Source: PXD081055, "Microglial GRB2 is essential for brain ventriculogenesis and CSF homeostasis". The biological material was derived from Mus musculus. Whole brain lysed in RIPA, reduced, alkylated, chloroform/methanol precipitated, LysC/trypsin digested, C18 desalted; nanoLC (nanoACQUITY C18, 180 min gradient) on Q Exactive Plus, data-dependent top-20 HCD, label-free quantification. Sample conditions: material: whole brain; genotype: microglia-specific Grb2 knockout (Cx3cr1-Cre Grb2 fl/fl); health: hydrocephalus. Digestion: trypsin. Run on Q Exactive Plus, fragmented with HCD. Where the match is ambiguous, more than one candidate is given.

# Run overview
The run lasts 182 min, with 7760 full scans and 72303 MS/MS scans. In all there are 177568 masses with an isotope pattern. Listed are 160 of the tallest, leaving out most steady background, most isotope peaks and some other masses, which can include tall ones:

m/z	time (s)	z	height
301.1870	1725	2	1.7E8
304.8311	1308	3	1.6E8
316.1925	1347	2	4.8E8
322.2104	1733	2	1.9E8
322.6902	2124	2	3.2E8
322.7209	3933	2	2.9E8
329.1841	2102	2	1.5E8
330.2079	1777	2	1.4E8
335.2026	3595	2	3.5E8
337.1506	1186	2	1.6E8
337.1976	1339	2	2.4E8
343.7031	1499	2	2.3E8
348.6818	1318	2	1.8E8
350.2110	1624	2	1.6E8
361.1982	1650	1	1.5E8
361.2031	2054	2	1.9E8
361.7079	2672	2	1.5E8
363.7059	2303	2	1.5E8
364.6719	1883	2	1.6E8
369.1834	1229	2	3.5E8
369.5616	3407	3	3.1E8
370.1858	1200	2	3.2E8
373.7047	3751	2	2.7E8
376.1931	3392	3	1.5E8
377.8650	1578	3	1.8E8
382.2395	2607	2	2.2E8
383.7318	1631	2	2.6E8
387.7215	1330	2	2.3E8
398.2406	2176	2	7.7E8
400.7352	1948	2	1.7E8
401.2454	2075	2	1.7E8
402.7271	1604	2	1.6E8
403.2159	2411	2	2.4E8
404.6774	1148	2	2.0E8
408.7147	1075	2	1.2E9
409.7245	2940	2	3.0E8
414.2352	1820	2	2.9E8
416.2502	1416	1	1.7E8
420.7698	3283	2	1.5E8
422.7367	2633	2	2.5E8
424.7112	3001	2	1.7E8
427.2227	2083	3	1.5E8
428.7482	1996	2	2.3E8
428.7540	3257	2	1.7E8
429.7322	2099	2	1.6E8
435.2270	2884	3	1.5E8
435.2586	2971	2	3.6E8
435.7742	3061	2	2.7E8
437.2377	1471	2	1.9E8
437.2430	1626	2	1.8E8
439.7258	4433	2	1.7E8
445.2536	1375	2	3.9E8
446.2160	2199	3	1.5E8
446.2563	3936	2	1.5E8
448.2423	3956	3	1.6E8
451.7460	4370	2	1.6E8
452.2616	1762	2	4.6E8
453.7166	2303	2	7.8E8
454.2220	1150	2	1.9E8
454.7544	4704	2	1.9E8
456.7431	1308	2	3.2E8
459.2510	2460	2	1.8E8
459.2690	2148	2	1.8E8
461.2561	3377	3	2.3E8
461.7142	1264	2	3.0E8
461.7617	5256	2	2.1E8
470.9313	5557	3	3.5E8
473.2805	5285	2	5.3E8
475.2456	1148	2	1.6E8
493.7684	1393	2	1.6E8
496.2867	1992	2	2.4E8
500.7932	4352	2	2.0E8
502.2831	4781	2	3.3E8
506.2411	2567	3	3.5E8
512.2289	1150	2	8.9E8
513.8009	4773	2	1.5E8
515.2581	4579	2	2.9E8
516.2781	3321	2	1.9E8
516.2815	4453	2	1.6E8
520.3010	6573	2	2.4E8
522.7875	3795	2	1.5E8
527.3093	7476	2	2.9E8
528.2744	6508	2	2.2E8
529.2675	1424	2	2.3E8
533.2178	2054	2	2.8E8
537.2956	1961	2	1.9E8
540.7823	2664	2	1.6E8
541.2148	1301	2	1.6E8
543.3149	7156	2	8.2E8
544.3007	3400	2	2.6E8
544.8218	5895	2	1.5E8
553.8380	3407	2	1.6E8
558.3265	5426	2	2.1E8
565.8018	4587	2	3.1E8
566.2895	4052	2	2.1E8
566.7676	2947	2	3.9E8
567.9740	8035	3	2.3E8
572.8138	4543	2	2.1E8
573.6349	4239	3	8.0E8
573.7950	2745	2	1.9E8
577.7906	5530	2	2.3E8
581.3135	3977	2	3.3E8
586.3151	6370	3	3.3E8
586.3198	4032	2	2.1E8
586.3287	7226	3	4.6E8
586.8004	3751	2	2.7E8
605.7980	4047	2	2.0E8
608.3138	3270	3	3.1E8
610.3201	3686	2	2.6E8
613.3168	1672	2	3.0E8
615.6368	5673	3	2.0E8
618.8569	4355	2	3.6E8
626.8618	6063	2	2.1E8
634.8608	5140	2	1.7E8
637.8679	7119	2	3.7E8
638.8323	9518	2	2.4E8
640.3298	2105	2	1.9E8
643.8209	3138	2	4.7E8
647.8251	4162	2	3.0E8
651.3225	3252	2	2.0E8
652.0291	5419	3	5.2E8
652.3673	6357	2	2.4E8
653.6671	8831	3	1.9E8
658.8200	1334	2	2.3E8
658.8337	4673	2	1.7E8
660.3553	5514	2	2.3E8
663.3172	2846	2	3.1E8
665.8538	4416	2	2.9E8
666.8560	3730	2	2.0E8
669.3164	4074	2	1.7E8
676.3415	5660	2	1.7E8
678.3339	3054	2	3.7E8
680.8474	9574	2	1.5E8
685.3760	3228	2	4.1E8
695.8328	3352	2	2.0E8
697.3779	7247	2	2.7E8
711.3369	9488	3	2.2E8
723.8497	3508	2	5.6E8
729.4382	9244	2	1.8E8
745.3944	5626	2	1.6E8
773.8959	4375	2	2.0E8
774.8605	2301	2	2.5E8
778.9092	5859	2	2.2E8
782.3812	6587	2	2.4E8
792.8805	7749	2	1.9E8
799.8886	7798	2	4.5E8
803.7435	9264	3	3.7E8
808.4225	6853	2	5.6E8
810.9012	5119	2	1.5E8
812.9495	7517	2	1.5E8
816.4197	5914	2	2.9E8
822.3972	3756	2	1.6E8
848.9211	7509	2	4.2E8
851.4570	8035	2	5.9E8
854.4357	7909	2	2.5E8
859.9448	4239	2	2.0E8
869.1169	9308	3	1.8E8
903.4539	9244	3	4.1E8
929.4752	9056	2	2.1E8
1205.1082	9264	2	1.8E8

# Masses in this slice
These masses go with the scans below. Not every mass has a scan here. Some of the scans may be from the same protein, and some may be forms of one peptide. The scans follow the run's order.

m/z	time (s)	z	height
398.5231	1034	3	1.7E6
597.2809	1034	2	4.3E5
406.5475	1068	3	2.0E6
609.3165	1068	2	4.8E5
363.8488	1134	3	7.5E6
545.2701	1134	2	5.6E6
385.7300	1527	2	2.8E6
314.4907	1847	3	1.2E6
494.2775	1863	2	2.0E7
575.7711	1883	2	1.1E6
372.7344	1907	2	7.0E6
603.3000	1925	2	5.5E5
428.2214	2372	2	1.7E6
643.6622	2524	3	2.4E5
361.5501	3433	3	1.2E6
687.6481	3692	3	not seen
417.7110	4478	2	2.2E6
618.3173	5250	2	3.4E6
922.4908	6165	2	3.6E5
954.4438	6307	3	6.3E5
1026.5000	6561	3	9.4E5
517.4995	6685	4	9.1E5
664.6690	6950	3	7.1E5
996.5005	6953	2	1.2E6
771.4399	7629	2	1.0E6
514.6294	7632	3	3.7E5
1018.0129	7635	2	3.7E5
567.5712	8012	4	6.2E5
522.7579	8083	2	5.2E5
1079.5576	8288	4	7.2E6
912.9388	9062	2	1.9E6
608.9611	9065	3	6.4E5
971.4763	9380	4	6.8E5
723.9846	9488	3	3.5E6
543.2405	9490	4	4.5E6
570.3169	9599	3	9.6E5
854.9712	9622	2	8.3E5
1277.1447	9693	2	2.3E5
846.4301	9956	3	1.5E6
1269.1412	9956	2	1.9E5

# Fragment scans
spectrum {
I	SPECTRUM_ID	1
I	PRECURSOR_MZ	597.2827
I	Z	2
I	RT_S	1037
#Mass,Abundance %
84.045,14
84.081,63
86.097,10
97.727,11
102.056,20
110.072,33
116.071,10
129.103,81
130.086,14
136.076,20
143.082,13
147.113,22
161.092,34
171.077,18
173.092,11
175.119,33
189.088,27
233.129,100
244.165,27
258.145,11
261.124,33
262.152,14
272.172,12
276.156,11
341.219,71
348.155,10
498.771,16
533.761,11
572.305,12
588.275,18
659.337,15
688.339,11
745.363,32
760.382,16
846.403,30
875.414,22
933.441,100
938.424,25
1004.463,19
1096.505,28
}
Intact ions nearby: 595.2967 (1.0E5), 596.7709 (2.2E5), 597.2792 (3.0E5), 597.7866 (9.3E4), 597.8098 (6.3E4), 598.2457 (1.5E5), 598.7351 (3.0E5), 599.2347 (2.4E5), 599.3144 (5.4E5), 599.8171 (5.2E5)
Match: PYSTGSTSTHR, near certain, 99%
Protein: Mitochondrial glutamate carrier 2 (Slc25a18, Q9DB41)
Fragment annotation: imm(H) 110.072 | imm(Y) 136.076 | int(ST-CO) 161.092 | int(ST-H2O) 171.077 | y1 175.119 | int(ST) 189.088 | a2 233.129 | b2 261.124 | b3 348.155 | precursor-H2O^2 588.275 | y6 688.339 | y7 745.363 | y8 846.403 | y9 933.441 | y10 1096.505

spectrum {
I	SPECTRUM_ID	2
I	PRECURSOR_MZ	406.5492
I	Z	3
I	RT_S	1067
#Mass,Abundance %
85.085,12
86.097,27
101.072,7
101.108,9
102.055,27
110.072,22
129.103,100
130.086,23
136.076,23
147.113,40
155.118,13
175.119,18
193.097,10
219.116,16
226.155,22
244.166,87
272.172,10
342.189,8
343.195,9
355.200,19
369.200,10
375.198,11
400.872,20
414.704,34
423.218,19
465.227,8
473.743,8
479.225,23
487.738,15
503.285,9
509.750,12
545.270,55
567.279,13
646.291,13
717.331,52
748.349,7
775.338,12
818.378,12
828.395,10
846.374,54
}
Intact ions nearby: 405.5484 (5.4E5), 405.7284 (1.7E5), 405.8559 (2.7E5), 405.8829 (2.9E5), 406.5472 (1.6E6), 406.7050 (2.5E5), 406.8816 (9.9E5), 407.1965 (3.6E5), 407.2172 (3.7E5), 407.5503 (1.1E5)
Match: KANRPYDEPK, near certain, 99%
Protein: Calretinin (Calb2, Q08331)
Fragment annotation: a1 101.108 | imm(E) 102.055 | y1-H2O 129.103 | y1-NH3 130.086 | imm(Y) 136.076 | y1 147.113 | y2-H2O 226.155 | y2 244.166 | int(ANR) 342.189 | y3-H2O 355.200 | precursor-NH3^3 400.872 | b7-NH3^2 414.704 | b7^2 423.218 | b8-NH3^2 479.225 | b8^2 487.738 | y8^2 509.750 | y9^2 545.270 | y6 748.349 | b7-NH3 828.395

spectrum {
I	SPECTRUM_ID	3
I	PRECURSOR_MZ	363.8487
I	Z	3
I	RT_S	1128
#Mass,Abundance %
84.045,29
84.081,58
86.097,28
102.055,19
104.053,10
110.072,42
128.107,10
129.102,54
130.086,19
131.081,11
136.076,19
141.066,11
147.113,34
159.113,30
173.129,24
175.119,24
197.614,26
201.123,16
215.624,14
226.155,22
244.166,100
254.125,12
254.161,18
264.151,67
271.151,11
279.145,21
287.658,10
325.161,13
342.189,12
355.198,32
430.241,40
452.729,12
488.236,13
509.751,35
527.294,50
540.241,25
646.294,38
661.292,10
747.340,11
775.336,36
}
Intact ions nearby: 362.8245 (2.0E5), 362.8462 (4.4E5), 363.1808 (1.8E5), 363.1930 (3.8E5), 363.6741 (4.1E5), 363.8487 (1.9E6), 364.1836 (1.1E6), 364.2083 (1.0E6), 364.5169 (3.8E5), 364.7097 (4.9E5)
Relative to scan 2, the neutral mass is about 128.10 Da lighter. Recurring here: that scan's y1, y2 and y8^2.
Match: ANRPYDEPK, near certain, 99%
Protein: Calretinin (Calb2, Q08331)
Fragment annotation: imm(E-H2O) 84.045 | imm(K-NH3) 84.081 | imm(E) 102.055 | y1-H2O 129.102 | y1-NH3 130.086 | imm(Y) 136.076 | y1 147.113 | y2-H2O 226.155 | y2 244.166 | b3-NH3 325.161 | b3 342.189 | y3-H2O 355.198 | y7^2 452.729 | y4 488.236 | y8^2 509.751

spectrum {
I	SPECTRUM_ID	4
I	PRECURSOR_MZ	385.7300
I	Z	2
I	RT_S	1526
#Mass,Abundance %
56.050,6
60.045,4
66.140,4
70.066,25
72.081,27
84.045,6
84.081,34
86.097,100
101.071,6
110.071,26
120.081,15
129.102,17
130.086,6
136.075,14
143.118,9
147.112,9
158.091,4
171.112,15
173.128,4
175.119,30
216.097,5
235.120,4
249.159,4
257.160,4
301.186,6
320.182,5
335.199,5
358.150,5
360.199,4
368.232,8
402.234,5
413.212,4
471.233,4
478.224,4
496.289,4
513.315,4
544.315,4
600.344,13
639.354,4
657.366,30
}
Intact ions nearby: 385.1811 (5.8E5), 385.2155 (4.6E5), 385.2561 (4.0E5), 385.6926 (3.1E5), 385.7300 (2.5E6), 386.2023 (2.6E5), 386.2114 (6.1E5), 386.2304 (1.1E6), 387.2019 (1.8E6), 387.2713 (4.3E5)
Match: LGSQPIR, likely, 70%; alternatively anything else, long shot, 30%
Fragment annotation: imm(S) 60.045 | imm(P) 70.066 | imm(Q-NH3) 84.045 | imm(L/I) 86.097 | imm(Q) 101.071 | a2 143.118 | y1-NH3 158.091 | b2 171.112 | y1 175.119 | int(SQ) 216.097 | y4^2 257.160 | y6-H2O^2 320.182 | y3-NH3 368.232 | y4-NH3 496.289 | y4 513.315 | y5 600.344 | y6-H2O 639.354 | y6 657.366

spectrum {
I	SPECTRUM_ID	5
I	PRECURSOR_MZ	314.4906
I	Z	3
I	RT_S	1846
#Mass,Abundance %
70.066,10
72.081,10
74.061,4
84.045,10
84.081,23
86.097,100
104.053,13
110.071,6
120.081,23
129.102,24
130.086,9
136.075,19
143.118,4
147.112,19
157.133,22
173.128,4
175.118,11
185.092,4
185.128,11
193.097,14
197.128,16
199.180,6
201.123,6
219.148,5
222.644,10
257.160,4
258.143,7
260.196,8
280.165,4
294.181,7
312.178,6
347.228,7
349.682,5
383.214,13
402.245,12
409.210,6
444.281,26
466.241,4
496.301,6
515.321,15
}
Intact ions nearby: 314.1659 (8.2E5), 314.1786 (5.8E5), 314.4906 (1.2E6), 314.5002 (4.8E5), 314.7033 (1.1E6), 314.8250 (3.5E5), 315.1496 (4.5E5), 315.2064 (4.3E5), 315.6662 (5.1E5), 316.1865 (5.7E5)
Match: MKEFMQK, toss-up, 60%; alternatively anything else, toss-up, 40%
Protein: Calretinin (Calb2, Q08331), if the peptide is right
Fragment annotation: y1^2 74.061 | imm(E-H2O) 84.045 | imm(K-NH3) 84.081 | imm(M) 104.053 | imm(F) 120.081 | y1-H2O 129.102 | y1-NH3 130.086 | y1 147.112 | y2-H2O 257.160 | y2-NH3 258.143

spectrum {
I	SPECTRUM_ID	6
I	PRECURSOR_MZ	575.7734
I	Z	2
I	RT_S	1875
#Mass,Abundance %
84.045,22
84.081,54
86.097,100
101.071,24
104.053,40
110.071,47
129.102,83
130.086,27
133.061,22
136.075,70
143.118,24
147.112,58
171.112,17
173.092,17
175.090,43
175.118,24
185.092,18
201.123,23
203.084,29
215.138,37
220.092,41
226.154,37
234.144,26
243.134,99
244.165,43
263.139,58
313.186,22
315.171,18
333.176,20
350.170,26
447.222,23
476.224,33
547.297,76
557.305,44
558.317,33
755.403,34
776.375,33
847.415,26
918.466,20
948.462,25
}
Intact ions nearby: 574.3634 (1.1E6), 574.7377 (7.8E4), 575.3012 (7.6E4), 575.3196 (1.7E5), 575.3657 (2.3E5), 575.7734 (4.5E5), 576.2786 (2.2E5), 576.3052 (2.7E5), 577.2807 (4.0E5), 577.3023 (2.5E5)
Match: MATANEDLSAK, very likely, 85%; alternatively anything else, long shot, 15%
Protein: E3 ubiquitin-protein ligase UBR4 (Ubr4, A2AN08)
Fragment annotation: imm(E-H2O) 84.045 | imm(K-NH3) 84.081 | imm(L/I) 86.097 | imm(M) 104.053 | y1-H2O 129.102 | y1-NH3 130.086 | y1 147.112 | a2 175.090 | y2-NH3 201.123 | b2 203.084 | y7 776.375 | y8 847.415 | y9 948.462

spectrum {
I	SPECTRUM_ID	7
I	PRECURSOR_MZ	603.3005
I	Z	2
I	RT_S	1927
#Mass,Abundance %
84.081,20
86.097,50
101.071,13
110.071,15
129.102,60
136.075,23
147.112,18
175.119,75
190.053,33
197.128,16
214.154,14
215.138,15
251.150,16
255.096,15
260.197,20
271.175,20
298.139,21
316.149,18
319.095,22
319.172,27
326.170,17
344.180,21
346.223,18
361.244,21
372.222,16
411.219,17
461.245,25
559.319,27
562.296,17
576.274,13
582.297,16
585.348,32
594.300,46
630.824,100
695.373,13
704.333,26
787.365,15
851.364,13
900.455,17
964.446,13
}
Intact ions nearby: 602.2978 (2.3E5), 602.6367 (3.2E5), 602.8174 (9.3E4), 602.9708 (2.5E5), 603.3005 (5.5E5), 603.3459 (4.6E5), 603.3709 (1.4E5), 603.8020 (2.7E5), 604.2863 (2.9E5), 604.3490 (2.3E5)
Match: QLLM(ox)QDGTQR, near certain, 99%
Protein: Mitochondrial glutamate carrier 2 (Slc25a18, Q9DB41)
Fragment annotation: imm(L/I) 86.097 | a1 101.071 | y1 175.119 | a2 214.154 | y4 461.245 | y5 576.274 | precursor-H2O^2 594.300 | y6 704.333 | y7-CH4SO 787.365 | y7 851.364 | y8-CH4SO 900.455 | y8 964.446

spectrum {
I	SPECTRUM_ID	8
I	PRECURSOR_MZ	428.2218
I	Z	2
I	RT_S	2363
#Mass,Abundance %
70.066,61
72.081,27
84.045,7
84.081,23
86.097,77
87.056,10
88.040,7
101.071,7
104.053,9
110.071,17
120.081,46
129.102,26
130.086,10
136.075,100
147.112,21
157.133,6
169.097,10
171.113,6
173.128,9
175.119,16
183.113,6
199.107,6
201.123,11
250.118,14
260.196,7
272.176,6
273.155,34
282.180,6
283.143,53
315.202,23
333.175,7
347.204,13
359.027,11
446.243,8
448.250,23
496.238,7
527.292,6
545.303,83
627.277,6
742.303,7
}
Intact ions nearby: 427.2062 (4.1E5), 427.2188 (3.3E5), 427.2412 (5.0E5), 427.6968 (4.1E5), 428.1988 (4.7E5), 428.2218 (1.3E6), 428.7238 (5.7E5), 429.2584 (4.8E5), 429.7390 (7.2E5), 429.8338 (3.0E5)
Match: YFPTTAR, near certain, 98%
Protein: Electrogenic sodium bicarbonate cotransporter 1 (Slc4a4, O88343)
Fragment annotation: imm(P) 70.066 | imm(F) 120.081 | imm(Y) 136.075 | int(PT-CO) 171.113 | y1 175.119 | int(PT) 199.107 | y5^2 273.155 | a2 283.143 | y3 347.204 | y4 448.250 | y5-H2O 527.292 | y5 545.303
Probable co-eluting peptide: LDMYGEK (2+), giving y1 147.112 | y3 333.175 | y4 496.238 | y5 627.277 | y6 742.303

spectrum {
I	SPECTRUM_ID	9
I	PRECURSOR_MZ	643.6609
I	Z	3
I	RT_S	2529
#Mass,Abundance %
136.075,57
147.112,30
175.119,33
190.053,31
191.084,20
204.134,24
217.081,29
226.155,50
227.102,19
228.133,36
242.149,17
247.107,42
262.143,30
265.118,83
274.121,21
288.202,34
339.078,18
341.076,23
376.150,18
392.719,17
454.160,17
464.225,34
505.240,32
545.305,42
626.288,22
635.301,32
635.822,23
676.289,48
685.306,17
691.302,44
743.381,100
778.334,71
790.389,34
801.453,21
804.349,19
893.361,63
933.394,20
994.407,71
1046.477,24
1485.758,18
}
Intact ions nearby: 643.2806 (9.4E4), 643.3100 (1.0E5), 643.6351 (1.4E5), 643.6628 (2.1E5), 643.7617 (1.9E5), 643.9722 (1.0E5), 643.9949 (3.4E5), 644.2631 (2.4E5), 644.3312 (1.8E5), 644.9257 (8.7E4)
Match: MSPKPELTEDQKQEIR, very likely, 90%
Protein: Centrin-2 (Cetn2, Q9R1K9)
Fragment annotation: y1 175.119 | a2 191.084 | b5-H2O^2 262.143 | y2 288.202 | y6-NH3^2 392.719 | y4 545.305 | int(PELTED) 685.306 | y12^2 743.381 | y6 801.453 | y12 1485.758

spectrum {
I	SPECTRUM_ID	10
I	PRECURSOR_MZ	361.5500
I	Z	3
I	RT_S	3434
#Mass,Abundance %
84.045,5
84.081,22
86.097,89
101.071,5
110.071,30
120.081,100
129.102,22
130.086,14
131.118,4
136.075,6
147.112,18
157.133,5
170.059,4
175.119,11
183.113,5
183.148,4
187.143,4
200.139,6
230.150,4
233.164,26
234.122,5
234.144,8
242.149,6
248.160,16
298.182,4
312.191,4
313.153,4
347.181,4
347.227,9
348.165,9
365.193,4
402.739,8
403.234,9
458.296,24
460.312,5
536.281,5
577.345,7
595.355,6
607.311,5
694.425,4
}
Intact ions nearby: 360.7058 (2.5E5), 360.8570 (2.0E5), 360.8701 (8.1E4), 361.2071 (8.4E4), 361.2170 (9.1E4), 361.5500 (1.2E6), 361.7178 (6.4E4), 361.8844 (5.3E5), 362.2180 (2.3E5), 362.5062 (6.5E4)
Match: FIQVHPITK, near certain, 99%
Protein: RNA-binding protein 12 (Rbm12, Q8R4X3)
Fragment annotation: imm(Q-NH3) 84.045 | imm(K-NH3) 84.081 | imm(L/I) 86.097 | imm(Q) 101.071 | imm(H) 110.071 | imm(F) 120.081 | y1-H2O 129.102 | y1-NH3 130.086 | y1 147.112 | y2-H2O 230.150 | a2 233.164 | int(IQ) 242.149 | y2 248.160 | y5^2 298.182 | int(PIT) 312.191 | int(QVH) 365.193 | y7-H2O^2 402.739 | y7-NH3^2 403.234 | y4 458.296 | y5-H2O 577.345 | y5 595.355 | y6 694.425

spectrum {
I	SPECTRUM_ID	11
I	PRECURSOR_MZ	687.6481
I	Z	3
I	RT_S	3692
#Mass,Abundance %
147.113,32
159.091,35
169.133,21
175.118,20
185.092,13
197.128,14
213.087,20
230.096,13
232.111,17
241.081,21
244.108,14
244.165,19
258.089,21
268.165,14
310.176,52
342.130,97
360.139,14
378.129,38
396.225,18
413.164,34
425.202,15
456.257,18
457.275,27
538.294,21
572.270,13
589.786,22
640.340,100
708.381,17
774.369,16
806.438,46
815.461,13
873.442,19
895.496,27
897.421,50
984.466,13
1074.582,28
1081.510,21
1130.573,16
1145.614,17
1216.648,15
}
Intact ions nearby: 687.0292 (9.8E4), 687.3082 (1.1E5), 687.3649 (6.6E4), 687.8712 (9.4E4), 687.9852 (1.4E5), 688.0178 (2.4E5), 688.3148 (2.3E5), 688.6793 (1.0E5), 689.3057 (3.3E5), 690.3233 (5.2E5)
Match: GWGQQDGPGPPSPC(cam)PSPSPR, very likely, 90%
Protein: Capping protein, Arp2/3 and myosin-I linker protein 2 (Carmil2, Q3V3V9)
Fragment annotation: imm(W) 159.091 | y1 175.118 | b2 244.108 | y4 456.257 | y11^2 589.786 | y6 640.340 | y8 897.421 | y9 984.466 | y10 1081.510

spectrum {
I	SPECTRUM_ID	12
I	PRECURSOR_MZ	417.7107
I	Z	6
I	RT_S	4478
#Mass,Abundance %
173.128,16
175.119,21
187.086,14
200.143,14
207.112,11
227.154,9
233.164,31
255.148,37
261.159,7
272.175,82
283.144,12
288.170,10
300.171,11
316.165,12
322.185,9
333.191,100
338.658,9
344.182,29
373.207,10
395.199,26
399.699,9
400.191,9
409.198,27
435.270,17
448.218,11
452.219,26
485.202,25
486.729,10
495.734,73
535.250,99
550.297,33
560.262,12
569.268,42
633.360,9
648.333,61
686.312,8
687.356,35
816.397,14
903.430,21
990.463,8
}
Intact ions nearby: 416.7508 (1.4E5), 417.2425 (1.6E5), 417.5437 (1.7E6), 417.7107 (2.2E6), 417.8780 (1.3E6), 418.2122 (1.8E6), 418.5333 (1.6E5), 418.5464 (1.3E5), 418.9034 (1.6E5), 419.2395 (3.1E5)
Match: DKSGFIEEDELGSILKGFSSDAR isolated at M+1, toss-up, 45%; alternatively anything else, toss-up, 55%
Protein: Parvalbumin alpha (Pvalb, P32848), if the peptide is right
Fragment annotation: y1 175.119 | y4 448.218 | b5 535.250 | b6 648.333

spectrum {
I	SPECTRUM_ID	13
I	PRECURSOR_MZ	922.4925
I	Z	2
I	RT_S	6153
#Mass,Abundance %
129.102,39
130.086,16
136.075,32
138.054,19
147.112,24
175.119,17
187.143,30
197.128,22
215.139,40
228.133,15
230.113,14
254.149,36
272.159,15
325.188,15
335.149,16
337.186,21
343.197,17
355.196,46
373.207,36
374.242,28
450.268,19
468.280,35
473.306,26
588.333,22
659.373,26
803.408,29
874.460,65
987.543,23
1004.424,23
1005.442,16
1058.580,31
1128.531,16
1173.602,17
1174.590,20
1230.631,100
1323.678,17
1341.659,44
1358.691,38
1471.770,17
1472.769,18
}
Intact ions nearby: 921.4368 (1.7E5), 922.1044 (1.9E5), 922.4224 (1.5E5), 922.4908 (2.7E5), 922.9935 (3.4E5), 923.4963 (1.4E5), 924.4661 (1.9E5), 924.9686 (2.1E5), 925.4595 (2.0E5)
Match: GTLTLQGDALSQADVNLK, near certain, 99%
Protein: Protein rogdi homolog (Rogdi, Q3TDK6)
Fragment annotation: y1-H2O 129.102 | y1-NH3 130.086 | y1 147.112 | int(TL-CO) 187.143 | int(TL-H2O) 197.128 | int(TL) 215.139 | int(NL) 228.133 | b3-H2O 254.149 | b3 272.159 | int(TLQ-H2O) 325.188 | int(TLQ) 343.197 | b4-H2O 355.196 | b4 373.207 | y3 374.242 | b5-H2O 468.280 | y4 473.306 | y5 588.333 | y6 659.373 | y8 874.460 | y9 987.543 | y10 1058.580 | y11 1173.602 | y12 1230.631 | y13-NH3 1341.659 | y13 1358.691 | y14 1471.770 | y14 iso1 1472.769

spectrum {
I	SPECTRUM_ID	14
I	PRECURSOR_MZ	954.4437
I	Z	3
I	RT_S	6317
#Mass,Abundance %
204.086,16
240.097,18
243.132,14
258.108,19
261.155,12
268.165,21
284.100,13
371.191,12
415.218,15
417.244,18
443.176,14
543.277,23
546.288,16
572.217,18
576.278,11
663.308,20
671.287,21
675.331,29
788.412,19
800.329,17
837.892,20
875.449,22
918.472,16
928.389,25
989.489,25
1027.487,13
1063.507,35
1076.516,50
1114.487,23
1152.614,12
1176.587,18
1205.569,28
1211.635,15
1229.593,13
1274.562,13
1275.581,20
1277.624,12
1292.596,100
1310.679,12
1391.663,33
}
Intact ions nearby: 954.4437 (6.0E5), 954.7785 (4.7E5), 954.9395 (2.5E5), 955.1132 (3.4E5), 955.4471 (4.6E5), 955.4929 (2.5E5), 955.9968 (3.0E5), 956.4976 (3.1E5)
Match: ATLEQPETDEVEQVSESNSIEELER, near certain, 99%
Protein: STE20-like serine/threonine-protein kinase (Slk, O54988)
Fragment annotation: int(EQ-H2O) 240.097 | int(LE) 243.132 | int(EQ) 258.108 | b3-H2O 268.165 | int(LEQ) 371.191 | b4 415.218 | y3 417.244 | int(PETD) 443.176 | b5 543.277 | y4 546.288 | int(PETDE) 572.217 | int(PETDEV) 671.287 | y5 675.331 | y6 788.412 | y7 875.449 | y8 989.489 | y9 1076.516 | b10 1114.487 | y10 1205.569 | y11 1292.596 | y12 1391.663

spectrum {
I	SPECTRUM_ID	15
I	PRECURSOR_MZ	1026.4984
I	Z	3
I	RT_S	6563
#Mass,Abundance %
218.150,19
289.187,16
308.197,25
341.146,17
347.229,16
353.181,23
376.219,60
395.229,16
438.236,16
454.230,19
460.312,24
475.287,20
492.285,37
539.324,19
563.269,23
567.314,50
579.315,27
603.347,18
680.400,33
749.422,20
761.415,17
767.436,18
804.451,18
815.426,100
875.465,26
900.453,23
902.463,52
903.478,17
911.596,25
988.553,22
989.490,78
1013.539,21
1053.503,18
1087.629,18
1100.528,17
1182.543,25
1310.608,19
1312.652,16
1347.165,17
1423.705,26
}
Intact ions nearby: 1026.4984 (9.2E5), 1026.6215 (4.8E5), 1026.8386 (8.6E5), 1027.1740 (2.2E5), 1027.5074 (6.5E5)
Match: TVPSPPISPQALVEGENDEQSSPDQVSAAK, very likely, 90%
Protein: E3 ubiquitin-protein ligase UBR4 (Ubr4, A2AN08)
Fragment annotation: y2 218.150 | y3 289.187 | int(PPI) 308.197 | int(PDQ) 341.146 | y4 376.219 | int(SPPI) 395.229 | y5 475.287 | int(PSPPI) 492.285 | b6 579.315 | y6 603.347 | b8-H2O 761.415 | y8 815.426 | y9 902.463 | y10 989.490 | y11-NH3 1100.528

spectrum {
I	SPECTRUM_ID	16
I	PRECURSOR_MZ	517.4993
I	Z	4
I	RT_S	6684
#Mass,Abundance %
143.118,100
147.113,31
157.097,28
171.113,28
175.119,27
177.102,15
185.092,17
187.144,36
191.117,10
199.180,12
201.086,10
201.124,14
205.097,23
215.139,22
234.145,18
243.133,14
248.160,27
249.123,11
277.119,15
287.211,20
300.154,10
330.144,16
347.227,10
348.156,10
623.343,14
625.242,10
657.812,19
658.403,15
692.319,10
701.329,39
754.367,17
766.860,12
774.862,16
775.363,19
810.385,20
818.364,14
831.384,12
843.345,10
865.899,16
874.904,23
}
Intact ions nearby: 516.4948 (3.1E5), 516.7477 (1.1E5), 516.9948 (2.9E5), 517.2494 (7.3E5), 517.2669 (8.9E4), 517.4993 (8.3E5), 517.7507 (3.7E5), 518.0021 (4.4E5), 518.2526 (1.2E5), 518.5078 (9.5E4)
Match: ELSGESDELGISQDEQLSK isolated at M+3, likely, 65%; alternatively anything else, long shot, 35%
Protein: SH3 domain-containing kinase-binding protein 1 (Sh3kbp1, Q8R550), if the peptide is right
Fragment annotation: y1 147.113 | a2 215.139 | y2 234.145 | b2 243.133 | y3 347.227 | y14^2 774.862 | y14^2 iso1 775.363

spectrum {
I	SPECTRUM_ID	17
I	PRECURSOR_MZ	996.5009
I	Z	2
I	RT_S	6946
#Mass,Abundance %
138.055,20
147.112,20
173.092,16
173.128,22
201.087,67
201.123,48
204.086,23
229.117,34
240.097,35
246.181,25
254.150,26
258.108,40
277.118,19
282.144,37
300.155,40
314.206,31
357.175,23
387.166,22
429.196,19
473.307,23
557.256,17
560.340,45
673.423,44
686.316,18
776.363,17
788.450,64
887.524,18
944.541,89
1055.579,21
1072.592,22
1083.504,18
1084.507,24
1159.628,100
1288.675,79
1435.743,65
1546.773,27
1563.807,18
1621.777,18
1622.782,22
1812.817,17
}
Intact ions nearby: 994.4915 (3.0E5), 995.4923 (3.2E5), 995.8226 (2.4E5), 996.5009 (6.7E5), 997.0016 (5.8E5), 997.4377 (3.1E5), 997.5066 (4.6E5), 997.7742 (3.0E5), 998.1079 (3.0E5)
Match: EAVEQFESQGVDLSNIVK, near certain, 99%
Protein: Armadillo repeat-containing protein 6 (Armc6, Q8BNU0)
Fragment annotation: y1 147.112 | a2 173.092 | int(LS-CO) 173.128 | b2 201.087 | int(LS) 201.123 | int(VE) 229.117 | int(EQ-H2O) 240.097 | y2 246.181 | int(EQ) 258.108 | int(FE) 277.118 | b3-H2O 282.144 | b3 300.155 | int(VEQ) 357.175 | b4 429.196 | y4 473.307 | b5 557.256 | y5 560.340 | y6 673.423 | b6-H2O 686.316 | y7 788.450 | y8 887.524 | y9 944.541 | y10-NH3 1055.579 | y10 1072.592 | y11 1159.628 | y12 1288.675 | y13 1435.743 | y14-NH3 1546.773 | y14 1563.807

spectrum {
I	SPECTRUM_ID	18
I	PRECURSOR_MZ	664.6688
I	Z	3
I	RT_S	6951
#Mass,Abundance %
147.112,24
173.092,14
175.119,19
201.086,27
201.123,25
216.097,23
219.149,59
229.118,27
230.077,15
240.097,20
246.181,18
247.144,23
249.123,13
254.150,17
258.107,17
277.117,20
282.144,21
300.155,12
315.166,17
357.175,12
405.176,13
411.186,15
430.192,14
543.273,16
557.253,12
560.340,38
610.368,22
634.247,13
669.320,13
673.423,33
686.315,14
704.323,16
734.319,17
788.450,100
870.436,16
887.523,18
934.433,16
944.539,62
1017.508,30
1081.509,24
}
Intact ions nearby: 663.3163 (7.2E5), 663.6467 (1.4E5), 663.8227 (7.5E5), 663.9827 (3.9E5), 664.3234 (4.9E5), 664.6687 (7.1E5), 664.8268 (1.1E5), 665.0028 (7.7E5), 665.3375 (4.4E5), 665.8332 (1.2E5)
Same neutral mass as scan 17, in a different charge state and at about the same time. Recurring here: scan 17's b5, y1, y2, y5, y6, y7, y8 and y9.
Match: EAVEQFESQGVDLSNIVK, near certain, 99%
Protein: Armadillo repeat-containing protein 6 (Armc6, Q8BNU0)
Fragment annotation: y1 147.112 | a2 173.092 | b2 201.086 | int(LS) 201.123 | int(SQ) 216.097 | int(VE) 229.118 | int(EQ-H2O) 240.097 | y2 246.181 | int(FE-CO) 249.123 | int(EQ) 258.107 | int(FE) 277.117 | b3-H2O 282.144 | b3 300.155 | int(LSN) 315.166 | int(VEQ) 357.175 | int(EQF) 405.176 | b4-H2O 411.186 | int(DLSN) 430.192 | b5 557.253 | y5 560.340 | y6 673.423 | b6-H2O 686.315 | b6 704.323 | y7 788.450 | y8 887.523 | y9 944.539

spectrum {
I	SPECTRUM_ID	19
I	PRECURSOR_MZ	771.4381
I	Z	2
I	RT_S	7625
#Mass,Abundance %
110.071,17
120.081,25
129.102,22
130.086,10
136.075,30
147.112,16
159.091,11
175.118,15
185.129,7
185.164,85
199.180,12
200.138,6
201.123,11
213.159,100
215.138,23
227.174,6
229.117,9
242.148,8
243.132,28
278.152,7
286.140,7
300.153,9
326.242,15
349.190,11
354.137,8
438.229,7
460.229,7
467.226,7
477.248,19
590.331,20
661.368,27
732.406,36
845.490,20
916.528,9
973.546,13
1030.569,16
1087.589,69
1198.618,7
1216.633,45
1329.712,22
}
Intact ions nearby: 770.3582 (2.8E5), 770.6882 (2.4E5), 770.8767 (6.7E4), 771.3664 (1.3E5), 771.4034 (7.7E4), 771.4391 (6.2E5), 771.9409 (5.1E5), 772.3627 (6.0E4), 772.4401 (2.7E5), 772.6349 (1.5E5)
Match: VIIEGGGALAALQAMK, near certain, 99%
Protein: Armadillo repeat-containing protein 6 (Armc6, Q8BNU0)
Fragment annotation: y1-H2O 129.102 | y1-NH3 130.086 | y1 147.112 | int(AL) 185.129 | a2 185.164 | int(II-CO) 199.180 | b2 213.159 | int(IE-CO) 215.138 | int(II) 227.174 | int(LQ) 242.148 | int(IE) 243.132 | y2 278.152 | int(IEG) 300.153 | b3 326.242 | y3 349.190 | y4 477.248 | y5 590.331 | y6 661.368 | y7 732.406 | y8 845.490 | y9 916.528 | y10 973.546 | y11 1030.569 | y12 1087.589 | y13-H2O 1198.618 | y13 1216.633 | y14 1329.712

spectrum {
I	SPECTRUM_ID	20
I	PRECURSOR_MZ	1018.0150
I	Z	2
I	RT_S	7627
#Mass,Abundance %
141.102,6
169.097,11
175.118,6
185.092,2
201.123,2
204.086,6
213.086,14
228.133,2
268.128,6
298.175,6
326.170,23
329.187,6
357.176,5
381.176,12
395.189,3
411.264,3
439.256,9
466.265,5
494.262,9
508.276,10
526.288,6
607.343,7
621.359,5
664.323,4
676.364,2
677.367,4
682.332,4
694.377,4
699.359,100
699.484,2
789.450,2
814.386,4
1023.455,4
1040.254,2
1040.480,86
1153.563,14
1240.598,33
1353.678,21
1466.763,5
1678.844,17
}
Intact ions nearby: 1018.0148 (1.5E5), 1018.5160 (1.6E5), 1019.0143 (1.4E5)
Match: TSPAPDILSLPEDPC(cam)LGPR, near certain, 99%
Protein: Capping protein, Arp2/3 and myosin-I linker protein 2 (Carmil2, Q3V3V9)
Fragment annotation: int(PA-CO) 141.102 | int(PA) 169.097 | y1 175.118 | int(SP) 185.092 | int(LS) 201.123 | int(PD) 213.086 | b3-H2O 268.128 | int(SLP) 298.175 | int(PDI) 326.170 | b4 357.176 | int(PAPD) 381.176 | int(PDIL) 439.256 | int(PAPDI) 494.262 | int(PDILS) 526.288 | int(PAPDIL) 607.343 | b7-H2O 664.323 | b7 682.332 | y6 699.359 | y7 814.386 | y9-NH3 1023.455 | y9 1040.480 | y10 1153.563 | y11 1240.598 | y12 1353.678 | y13 1466.763 | y15 1678.844

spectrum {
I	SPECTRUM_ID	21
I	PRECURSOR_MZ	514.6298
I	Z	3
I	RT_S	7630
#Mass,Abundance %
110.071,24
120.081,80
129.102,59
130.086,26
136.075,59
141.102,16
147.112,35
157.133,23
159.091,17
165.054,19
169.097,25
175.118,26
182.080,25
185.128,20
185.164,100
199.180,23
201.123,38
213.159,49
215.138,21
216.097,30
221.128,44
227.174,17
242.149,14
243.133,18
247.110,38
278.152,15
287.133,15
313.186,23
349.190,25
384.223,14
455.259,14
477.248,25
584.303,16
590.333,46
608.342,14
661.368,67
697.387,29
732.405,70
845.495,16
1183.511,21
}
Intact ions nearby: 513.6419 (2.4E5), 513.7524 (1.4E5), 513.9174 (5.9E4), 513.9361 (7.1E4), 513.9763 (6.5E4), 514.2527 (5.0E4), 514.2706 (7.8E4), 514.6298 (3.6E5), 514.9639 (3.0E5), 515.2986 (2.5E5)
The same neutral mass as scan 19, at another charge and at about the same time. Shared peaks include that scan's y1, y2, y3, y4, y5, y6, y7 and y8.
Match: VIIEGGGALAALQAMK, near certain, 99%
Protein: Armadillo repeat-containing protein 6 (Armc6, Q8BNU0)
Fragment annotation: y1-H2O 129.102 | y1-NH3 130.086 | y1 147.112 | int(AL-CO) 157.133 | int(AL) 185.128 | a2 185.164 | int(II-CO) 199.180 | b2 213.159 | int(IE-CO) 215.138 | int(II) 227.174 | int(LQ) 242.149 | int(IE) 243.133 | y2 278.152 | int(ALQ) 313.186 | y3 349.190 | int(AALQ) 384.223 | y4 477.248 | y5 590.333 | b7-H2O 608.342 | y6 661.368 | b8 697.387 | y7 732.405 | y8 845.495

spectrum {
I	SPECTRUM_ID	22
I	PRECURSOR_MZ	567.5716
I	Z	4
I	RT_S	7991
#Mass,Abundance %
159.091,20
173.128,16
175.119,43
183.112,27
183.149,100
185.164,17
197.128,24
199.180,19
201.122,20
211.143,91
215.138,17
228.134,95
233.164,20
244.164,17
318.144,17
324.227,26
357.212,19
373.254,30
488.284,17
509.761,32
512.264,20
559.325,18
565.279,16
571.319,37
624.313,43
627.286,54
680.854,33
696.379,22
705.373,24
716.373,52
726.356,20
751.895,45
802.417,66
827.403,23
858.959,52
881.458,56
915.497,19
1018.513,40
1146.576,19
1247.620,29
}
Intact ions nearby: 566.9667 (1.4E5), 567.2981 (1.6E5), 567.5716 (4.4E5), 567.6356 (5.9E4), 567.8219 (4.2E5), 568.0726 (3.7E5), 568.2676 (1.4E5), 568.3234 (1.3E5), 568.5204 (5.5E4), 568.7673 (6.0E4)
Match: AGVLPLLTAAITQHGQHADVVR, near certain, 99%
Protein: Armadillo repeat-containing protein 6 (Armc6, Q8BNU0)
Fragment annotation: y1 175.119 | int(LP-CO) 183.149 | int(LT-H2O) 197.128 | int(LP) 211.143 | int(LT) 215.138 | b3 228.134 | int(LPL) 324.227 | int(LTAA) 357.212 | y3 373.254 | y4 488.284 | y9^2 509.761 | y5 559.325 | y10-NH3^2 565.279 | y11^2 624.313 | y12^2 680.854 | y6 696.379 | y13^2 716.373 | y14^2 751.895 | y15^2 802.417 | y16^2 858.959 | y8 881.458 | y17^2 915.497 | y9 1018.513 | y10 1146.576 | y11 1247.620

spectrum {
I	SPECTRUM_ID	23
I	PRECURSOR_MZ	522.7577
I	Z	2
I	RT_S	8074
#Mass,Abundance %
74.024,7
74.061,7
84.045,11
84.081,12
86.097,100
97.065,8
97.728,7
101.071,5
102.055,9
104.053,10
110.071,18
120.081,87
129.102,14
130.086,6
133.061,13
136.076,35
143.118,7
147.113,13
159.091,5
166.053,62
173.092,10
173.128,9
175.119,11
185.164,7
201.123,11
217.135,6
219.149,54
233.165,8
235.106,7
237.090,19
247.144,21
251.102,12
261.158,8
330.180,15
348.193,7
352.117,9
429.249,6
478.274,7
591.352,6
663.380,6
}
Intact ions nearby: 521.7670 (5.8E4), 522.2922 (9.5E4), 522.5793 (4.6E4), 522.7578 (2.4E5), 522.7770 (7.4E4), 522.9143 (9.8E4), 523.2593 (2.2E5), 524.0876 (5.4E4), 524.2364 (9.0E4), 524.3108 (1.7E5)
Match: FVFSLVDAM(ox), near certain, 98%
Protein: Malate dehydrogenase, mitochondrial (Mdh2, P08249)
Fragment annotation: imm(L/I) 86.097 | y1-CH4SO 102.055 | imm(M) 104.053 | imm(F) 120.081 | y1 166.053 | y2-CH4SO 173.092 | int(SL-CO) 173.128 | int(SL) 201.123 | a2 219.149 | int(FS) 235.106 | y2 237.090 | b2 247.144 | int(FSL-H2O) 330.180 | int(FSL) 348.193 | y3 352.117

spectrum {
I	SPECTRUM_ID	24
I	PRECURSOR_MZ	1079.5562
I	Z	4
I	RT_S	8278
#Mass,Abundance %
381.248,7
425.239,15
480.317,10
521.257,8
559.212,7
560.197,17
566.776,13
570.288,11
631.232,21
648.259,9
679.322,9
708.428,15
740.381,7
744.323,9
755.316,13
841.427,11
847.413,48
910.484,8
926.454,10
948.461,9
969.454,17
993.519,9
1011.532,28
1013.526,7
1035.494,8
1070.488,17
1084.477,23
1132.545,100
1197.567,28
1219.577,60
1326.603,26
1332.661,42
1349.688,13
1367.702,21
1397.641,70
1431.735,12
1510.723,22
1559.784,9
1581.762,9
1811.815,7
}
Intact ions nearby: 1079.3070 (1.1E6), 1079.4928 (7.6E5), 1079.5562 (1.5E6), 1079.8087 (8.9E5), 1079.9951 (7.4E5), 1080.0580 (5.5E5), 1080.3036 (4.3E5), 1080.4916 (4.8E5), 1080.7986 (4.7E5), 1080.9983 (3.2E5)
Match: not identified

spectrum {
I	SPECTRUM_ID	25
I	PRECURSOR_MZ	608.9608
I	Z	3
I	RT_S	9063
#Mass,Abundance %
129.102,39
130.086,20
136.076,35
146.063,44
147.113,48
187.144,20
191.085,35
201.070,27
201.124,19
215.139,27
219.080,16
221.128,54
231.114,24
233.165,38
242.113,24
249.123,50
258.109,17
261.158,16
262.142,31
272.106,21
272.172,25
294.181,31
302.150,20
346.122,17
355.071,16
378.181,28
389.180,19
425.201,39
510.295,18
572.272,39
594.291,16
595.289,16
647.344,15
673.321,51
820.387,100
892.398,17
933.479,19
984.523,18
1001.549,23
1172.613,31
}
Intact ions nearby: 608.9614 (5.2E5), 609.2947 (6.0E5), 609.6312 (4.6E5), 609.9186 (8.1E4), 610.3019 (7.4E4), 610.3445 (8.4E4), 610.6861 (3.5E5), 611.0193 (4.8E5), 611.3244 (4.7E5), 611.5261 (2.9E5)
Match: LTSEEFNAIFTFYDK, near certain, 99%
Protein: Calretinin (Calb2, Q08331)
Fragment annotation: y1-H2O 129.102 | y1-NH3 130.086 | imm(Y) 136.076 | y1 147.113 | a2 187.144 | b2 215.139 | y2 262.142 | int(SEE) 346.122 | y3 425.201 | y4 572.272 | y5 673.321 | y6 820.387 | b8 892.398 | y7 933.479

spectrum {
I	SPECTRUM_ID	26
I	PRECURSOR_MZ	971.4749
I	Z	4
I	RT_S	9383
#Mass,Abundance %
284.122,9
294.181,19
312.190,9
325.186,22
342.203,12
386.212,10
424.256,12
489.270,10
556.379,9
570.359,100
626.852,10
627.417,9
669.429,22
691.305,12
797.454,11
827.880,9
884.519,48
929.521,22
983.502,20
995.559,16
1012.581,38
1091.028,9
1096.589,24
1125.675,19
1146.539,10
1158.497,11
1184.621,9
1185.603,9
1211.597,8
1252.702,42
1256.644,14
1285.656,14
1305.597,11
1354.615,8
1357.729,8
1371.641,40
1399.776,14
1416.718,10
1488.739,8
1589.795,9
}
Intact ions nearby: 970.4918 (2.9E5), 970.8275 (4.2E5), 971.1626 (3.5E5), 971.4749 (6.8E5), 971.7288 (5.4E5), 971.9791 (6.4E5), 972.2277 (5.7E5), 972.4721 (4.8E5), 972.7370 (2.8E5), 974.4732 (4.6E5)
Match: QTRPVQSWLC(cam)DPDAMEQGDTPLTMLQSQVPNIVK, very likely, 90%
Protein: Cullin-associated NEDD8-dissociated protein 1 (Cand1, Q6ZQ38)
Fragment annotation: int(PDA) 284.122 | int(TPL-H2O) 294.181 | int(TPL) 312.190 | int(PVQ) 325.186 | b3 386.212 | int(VPNI) 424.256 | y5 570.359 | y6 669.429 | b14^2 827.880 | y8 884.519 | b8 983.502 | y9-NH3 995.559 | y9 1012.581 | b9 1096.589 | y10 1125.675 | b20^2 1158.497 | b10 1256.644 | b23-NH3^2 1305.597 | b11-NH3 1354.615 | y12 1357.729 | b11 1371.641

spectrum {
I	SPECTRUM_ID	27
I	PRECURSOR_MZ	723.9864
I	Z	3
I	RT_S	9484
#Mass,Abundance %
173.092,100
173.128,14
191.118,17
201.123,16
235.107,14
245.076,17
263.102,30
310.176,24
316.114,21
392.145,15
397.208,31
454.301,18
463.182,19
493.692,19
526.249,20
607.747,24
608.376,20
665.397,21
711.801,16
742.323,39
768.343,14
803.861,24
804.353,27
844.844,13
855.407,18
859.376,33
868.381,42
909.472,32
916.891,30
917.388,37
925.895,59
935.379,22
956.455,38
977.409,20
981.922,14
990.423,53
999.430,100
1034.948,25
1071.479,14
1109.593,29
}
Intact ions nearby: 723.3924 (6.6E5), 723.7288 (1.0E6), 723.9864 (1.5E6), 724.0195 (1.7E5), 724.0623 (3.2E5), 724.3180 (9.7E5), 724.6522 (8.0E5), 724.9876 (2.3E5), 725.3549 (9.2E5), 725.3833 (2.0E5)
Match: TAFDEAIAELDTLSEESYK plus a potassium ion in place of a proton (+37.956 Da), site not determined, very likely, 90%
Protein: 14-3-3 protein zeta/delta (Ywhaz, P63101)
Fragment annotation: b2 173.092 | int(LS-CO) 173.128 | int(LS) 201.123 | int(FD-CO) 235.107 | int(DE) 245.076 | int(FD) 263.102 | y2 310.176 | int(DEA) 316.114 | int(FDE) 392.145 | y3 397.208 | int(AFDE) 463.182 | y4 526.249 | y12^2 711.801 | y6 742.323 | y13^2 768.343 | y14^2 803.861 | y7 855.407 | y15-H2O^2 859.376 | y15^2 868.381 | y16-H2O^2 916.891 | y16-NH3^2 917.388 | y16^2 925.895 | y8 956.455 | y17-H2O^2 990.423 | y17^2 999.430 | y18^2 1034.948 | y9 1071.479

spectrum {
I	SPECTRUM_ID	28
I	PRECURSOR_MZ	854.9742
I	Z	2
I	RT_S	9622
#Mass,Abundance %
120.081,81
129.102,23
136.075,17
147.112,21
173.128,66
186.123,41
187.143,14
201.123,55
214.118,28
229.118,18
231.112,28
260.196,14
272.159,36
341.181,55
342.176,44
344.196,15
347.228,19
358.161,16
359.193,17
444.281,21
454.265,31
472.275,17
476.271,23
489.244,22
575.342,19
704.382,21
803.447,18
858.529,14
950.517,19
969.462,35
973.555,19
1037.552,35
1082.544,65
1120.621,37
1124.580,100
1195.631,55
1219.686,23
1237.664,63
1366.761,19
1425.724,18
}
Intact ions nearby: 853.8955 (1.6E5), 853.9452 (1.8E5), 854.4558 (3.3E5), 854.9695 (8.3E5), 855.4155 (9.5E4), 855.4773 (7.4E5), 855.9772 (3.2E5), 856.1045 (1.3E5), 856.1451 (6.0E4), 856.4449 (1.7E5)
Match: SLTGLLSSFVEVESIK, near certain, 99%
Protein: E3 ubiquitin-protein ligase UBR4 (Ubr4, A2AN08)
Fragment annotation: imm(F) 120.081 | y1-H2O 129.102 | y1 147.112 | a2 173.128 | b2 201.123 | int(VE) 229.118 | y2 260.196 | int(LTG) 272.159 | b4-H2O 341.181 | y3 347.228 | int(EVE) 358.161 | b4 359.193 | a5 444.281 | b5-H2O 454.265 | b5 472.275 | y4 476.271 | y5 575.342 | y6 704.382 | y7 803.447 | y8 950.517 | y9 1037.552 | y10 1124.580 | y11 1237.664

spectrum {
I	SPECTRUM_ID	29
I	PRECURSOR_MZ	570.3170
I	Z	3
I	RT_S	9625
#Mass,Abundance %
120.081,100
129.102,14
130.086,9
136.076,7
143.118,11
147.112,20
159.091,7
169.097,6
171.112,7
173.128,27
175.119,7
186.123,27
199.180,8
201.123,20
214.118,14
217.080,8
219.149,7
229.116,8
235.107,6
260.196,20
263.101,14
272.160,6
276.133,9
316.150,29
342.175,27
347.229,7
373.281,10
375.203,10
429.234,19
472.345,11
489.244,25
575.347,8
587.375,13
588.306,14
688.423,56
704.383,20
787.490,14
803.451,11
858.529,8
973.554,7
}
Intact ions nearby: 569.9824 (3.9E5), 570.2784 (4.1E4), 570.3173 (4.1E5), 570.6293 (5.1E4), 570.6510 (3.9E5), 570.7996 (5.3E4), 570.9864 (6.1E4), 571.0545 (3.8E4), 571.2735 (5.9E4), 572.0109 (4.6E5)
Same neutral mass as scan 28, in a different charge state and at about the same time. Shared peaks include scan 28's b2, y1, y2, y3, y6 and y7.
Match: SLTGLLSSFVEVESIK, very likely, 90%
Protein: E3 ubiquitin-protein ligase UBR4 (Ubr4, A2AN08)
Fragment annotation: imm(F) 120.081 | y1-H2O 129.102 | y1-NH3 130.086 | y1 147.112 | a2 173.128 | b2 201.123 | y2 260.196 | int(LTG) 272.160 | int(VES) 316.150 | y3 347.229 | int(VESI) 429.234 | y6 704.383 | y7 803.451

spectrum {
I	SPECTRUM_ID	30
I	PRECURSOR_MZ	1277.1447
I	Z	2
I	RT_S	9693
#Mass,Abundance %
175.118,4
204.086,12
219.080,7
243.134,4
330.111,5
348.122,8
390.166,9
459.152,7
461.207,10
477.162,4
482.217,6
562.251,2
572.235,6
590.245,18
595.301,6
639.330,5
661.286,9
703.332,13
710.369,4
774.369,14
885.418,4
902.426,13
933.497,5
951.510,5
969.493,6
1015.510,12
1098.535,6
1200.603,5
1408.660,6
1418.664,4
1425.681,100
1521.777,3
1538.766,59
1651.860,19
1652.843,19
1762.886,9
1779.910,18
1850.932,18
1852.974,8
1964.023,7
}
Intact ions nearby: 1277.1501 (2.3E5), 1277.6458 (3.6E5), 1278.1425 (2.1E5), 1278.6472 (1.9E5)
Match: IEM(ox)AELAQILPTEENFLLC(cam)FR, near certain, 99%
Protein: Calretinin (Calb2, Q08331)
Fragment annotation: y1 175.118 | int(M(ox)A) 219.080 | b2 243.134 | int(EM(ox)A-H2O) 330.111 | int(EM(ox)A) 348.122 | b3 390.166 | b4 461.207 | int(EM(ox)AE) 477.162 | y3 482.217 | a5 562.251 | b5-H2O 572.235 | b5 590.245 | y4 595.301 | b6-CH4SO 639.330 | b6 703.332 | b7-CH4SO 710.369 | b7 774.369 | b8 902.426 | b9-CH4SO 951.510 | y7 969.493 | b9 1015.510 | y8 1098.535 | y11-NH3 1408.660 | y11 1425.681 | y12 1538.766 | y13 1651.860 | y14-NH3 1762.886 | y14 1779.910 | y15 1850.932 | y16 1964.023

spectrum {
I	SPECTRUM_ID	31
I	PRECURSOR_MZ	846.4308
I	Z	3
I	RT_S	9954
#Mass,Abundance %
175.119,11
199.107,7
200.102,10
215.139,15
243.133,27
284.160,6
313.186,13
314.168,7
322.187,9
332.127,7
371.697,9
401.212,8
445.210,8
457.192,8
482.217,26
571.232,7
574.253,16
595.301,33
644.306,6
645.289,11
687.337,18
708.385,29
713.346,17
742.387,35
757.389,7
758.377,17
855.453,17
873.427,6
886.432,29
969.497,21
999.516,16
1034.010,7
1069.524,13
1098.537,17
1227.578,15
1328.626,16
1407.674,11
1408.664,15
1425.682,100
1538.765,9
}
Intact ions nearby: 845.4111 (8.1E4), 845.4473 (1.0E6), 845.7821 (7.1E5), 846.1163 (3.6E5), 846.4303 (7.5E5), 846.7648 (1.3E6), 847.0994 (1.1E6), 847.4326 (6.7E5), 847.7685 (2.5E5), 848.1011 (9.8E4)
Compared with scan 30, the neutral mass is about 16.00 Da lighter. The peaks in common include scan 30's b2, y1, y3, y4, y7, y8, y11 and y12. Shifted by that mass: scan 30's b4 to 445.210, b5 to 574.253, b6 to 687.337, b7 to 758.377, b8 to 886.432.
Match: IEMAELAQILPTEENFLLC(cam)FR, near certain, 99%
Protein: Calretinin (Calb2, Q08331)
Fragment annotation: y1 175.119 | int(PT) 199.107 | int(AQ) 200.102 | a2 215.139 | b2 243.133 | int(LAQ) 313.186 | int(AEL) 314.168 | y2 322.187 | int(EMA) 332.127 | b4 445.210 | int(PTEE) 457.192 | y3 482.217 | int(PTEEN) 571.232 | b5 574.253 | y4 595.301 | b6 687.337 | y5 708.385 | y11^2 713.346 | b7 758.377 | y6 855.453 | b8 886.432 | y7 969.497 | b9 999.516 | y8 1098.537 | y9 1227.578 | y10 1328.626 | y11-H2O 1407.674 | y11-NH3 1408.664 | y11 1425.682 | y12 1538.765

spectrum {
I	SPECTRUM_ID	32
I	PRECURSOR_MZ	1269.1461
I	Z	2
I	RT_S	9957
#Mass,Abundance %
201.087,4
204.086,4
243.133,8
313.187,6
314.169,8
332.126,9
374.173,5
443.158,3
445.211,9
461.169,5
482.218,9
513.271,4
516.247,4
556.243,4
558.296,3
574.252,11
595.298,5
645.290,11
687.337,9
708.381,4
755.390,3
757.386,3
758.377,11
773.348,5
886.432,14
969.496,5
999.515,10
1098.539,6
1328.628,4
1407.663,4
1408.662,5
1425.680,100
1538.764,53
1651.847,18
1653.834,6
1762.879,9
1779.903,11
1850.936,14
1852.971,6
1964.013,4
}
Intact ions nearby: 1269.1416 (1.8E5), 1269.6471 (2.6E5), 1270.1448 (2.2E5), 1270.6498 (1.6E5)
Same neutral mass as scan 31, in a different charge state and at about the same time. Recurring here: that scan's y3, y4, y5, y7, y8, y10, y11 and y12.
Match: IEMAELAQILPTEENFLLC(cam)FR, near certain, 99%
Protein: Calretinin (Calb2, Q08331)
Fragment annotation: int(AE) 201.087 | b2 243.133 | int(LAQ) 313.187 | int(AEL) 314.169 | int(EMA) 332.126 | b3 374.173 | b4 445.211 | int(EMAE) 461.169 | y3 482.218 | b5-H2O 556.243 | b5 574.252 | y4 595.298 | b6 687.337 | y5 708.381 | b7 758.377 | b8 886.432 | y7 969.496 | b9 999.515 | y8 1098.539 | y10 1328.628 | y11-H2O 1407.663 | y11-NH3 1408.662 | y11 1425.680 | y12 1538.764 | y13 1651.847 | y14-NH3 1762.879 | y14 1779.903 | y15 1850.936 | y16 1964.013

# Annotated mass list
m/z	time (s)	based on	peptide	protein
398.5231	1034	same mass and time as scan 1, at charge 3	PYSTGSTSTHR	Slc25a18
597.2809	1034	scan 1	PYSTGSTSTHR	Slc25a18
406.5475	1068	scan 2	KANRPYDEPK	Calb2
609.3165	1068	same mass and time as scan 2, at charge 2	KANRPYDEPK	Calb2
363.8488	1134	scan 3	ANRPYDEPK	Calb2
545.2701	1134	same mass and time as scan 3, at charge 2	ANRPYDEPK	Calb2
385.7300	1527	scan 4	LGSQPIR (uncertain)	-
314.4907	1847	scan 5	MKEFMQK (uncertain)	Calb2, if the peptide is right
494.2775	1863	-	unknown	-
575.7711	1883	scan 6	MATANEDLSAK	Ubr4
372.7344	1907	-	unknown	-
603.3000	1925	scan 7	QLLM(ox)QDGTQR	Slc25a18
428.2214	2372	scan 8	YFPTTAR	Slc4a4
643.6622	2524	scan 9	MSPKPELTEDQKQEIR	Cetn2
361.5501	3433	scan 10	FIQVHPITK	Rbm12
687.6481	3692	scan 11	GWGQQDGPGPPSPC(cam)PSPSPR	Carmil2
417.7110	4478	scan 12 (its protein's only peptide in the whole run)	DKSGFIEEDELGSILKGFSSDAR isolated at M+1 (only a guess)	Pvalb, if the peptide is right (rests on one peptide)
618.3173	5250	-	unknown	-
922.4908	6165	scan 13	GTLTLQGDALSQADVNLK	Rogdi
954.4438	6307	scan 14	ATLEQPETDEVEQVSESNSIEELER	Slk
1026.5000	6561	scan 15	TVPSPPISPQALVEGENDEQSSPDQVSAAK	Ubr4
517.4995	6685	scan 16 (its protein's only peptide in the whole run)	ELSGESDELGISQDEQLSK isolated at M+3 (uncertain)	Sh3kbp1, if the peptide is right (rests on one peptide)
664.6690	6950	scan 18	EAVEQFESQGVDLSNIVK	Armc6
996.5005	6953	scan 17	EAVEQFESQGVDLSNIVK	Armc6
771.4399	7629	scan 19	VIIEGGGALAALQAMK	Armc6
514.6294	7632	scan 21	VIIEGGGALAALQAMK	Armc6
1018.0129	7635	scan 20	TSPAPDILSLPEDPC(cam)LGPR	Carmil2
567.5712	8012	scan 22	AGVLPLLTAAITQHGQHADVVR	Armc6
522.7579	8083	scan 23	FVFSLVDAM(ox)	Mdh2
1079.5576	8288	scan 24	unknown	-
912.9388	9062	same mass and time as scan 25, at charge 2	LTSEEFNAIFTFYDK	Calb2
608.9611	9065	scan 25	LTSEEFNAIFTFYDK	Calb2
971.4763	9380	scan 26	QTRPVQSWLC(cam)DPDAMEQGDTPLTMLQSQVPNIVK	Cand1
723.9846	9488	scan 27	TAFDEAIAELDTLSEESYK with a potassium ion in place of a proton (+37.956 Da); the site is not settled	Ywhaz
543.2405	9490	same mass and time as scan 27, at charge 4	TAFDEAIAELDTLSEESYK and a potassium ion in place of a proton (+37.956 Da), position not fixed by the fragments	Ywhaz
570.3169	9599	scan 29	SLTGLLSSFVEVESIK	Ubr4
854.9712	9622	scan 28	SLTGLLSSFVEVESIK	Ubr4
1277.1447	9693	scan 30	IEM(ox)AELAQILPTEENFLLC(cam)FR	Calb2
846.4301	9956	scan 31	IEMAELAQILPTEENFLLC(cam)FR	Calb2
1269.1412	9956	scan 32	IEMAELAQILPTEENFLLC(cam)FR	Calb2

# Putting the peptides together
- Scans 1 and 7: 2 peptides of Mitochondrial glutamate carrier 2 (Slc25a18, Q9DB41). These scans cover residues 96-105 and 157-167 of its 320 residues.
- Scans 2, 3, 25, 30, 31 and 32: 4 peptides of Calretinin (Calb2, Q08331). These scans cover residues 83-103, 142-151 and 195-209 of its 271 residues. Scan 5 may belong here too.
- Scans 6, 15, 28 and 29: 3 peptides of E3 ubiquitin-protein ligase UBR4 (Ubr4, A2AN08). These scans cover residues 205-234, 1411-1421 and 4237-4252 of its 5180 residues.
- Scans 11 and 20: 2 peptides of Capping protein, Arp2/3 and myosin-I linker protein 2 (Carmil2, Q3V3V9). These scans cover residues 1192-1211 and 1213-1231 of its 1296 residues.
- Scans 17, 18, 19, 21 and 22: 3 peptides of Armadillo repeat-containing protein 6 (Armc6, Q8BNU0). These scans cover residues 32-49, 194-215 and 374-389 of its 468 residues.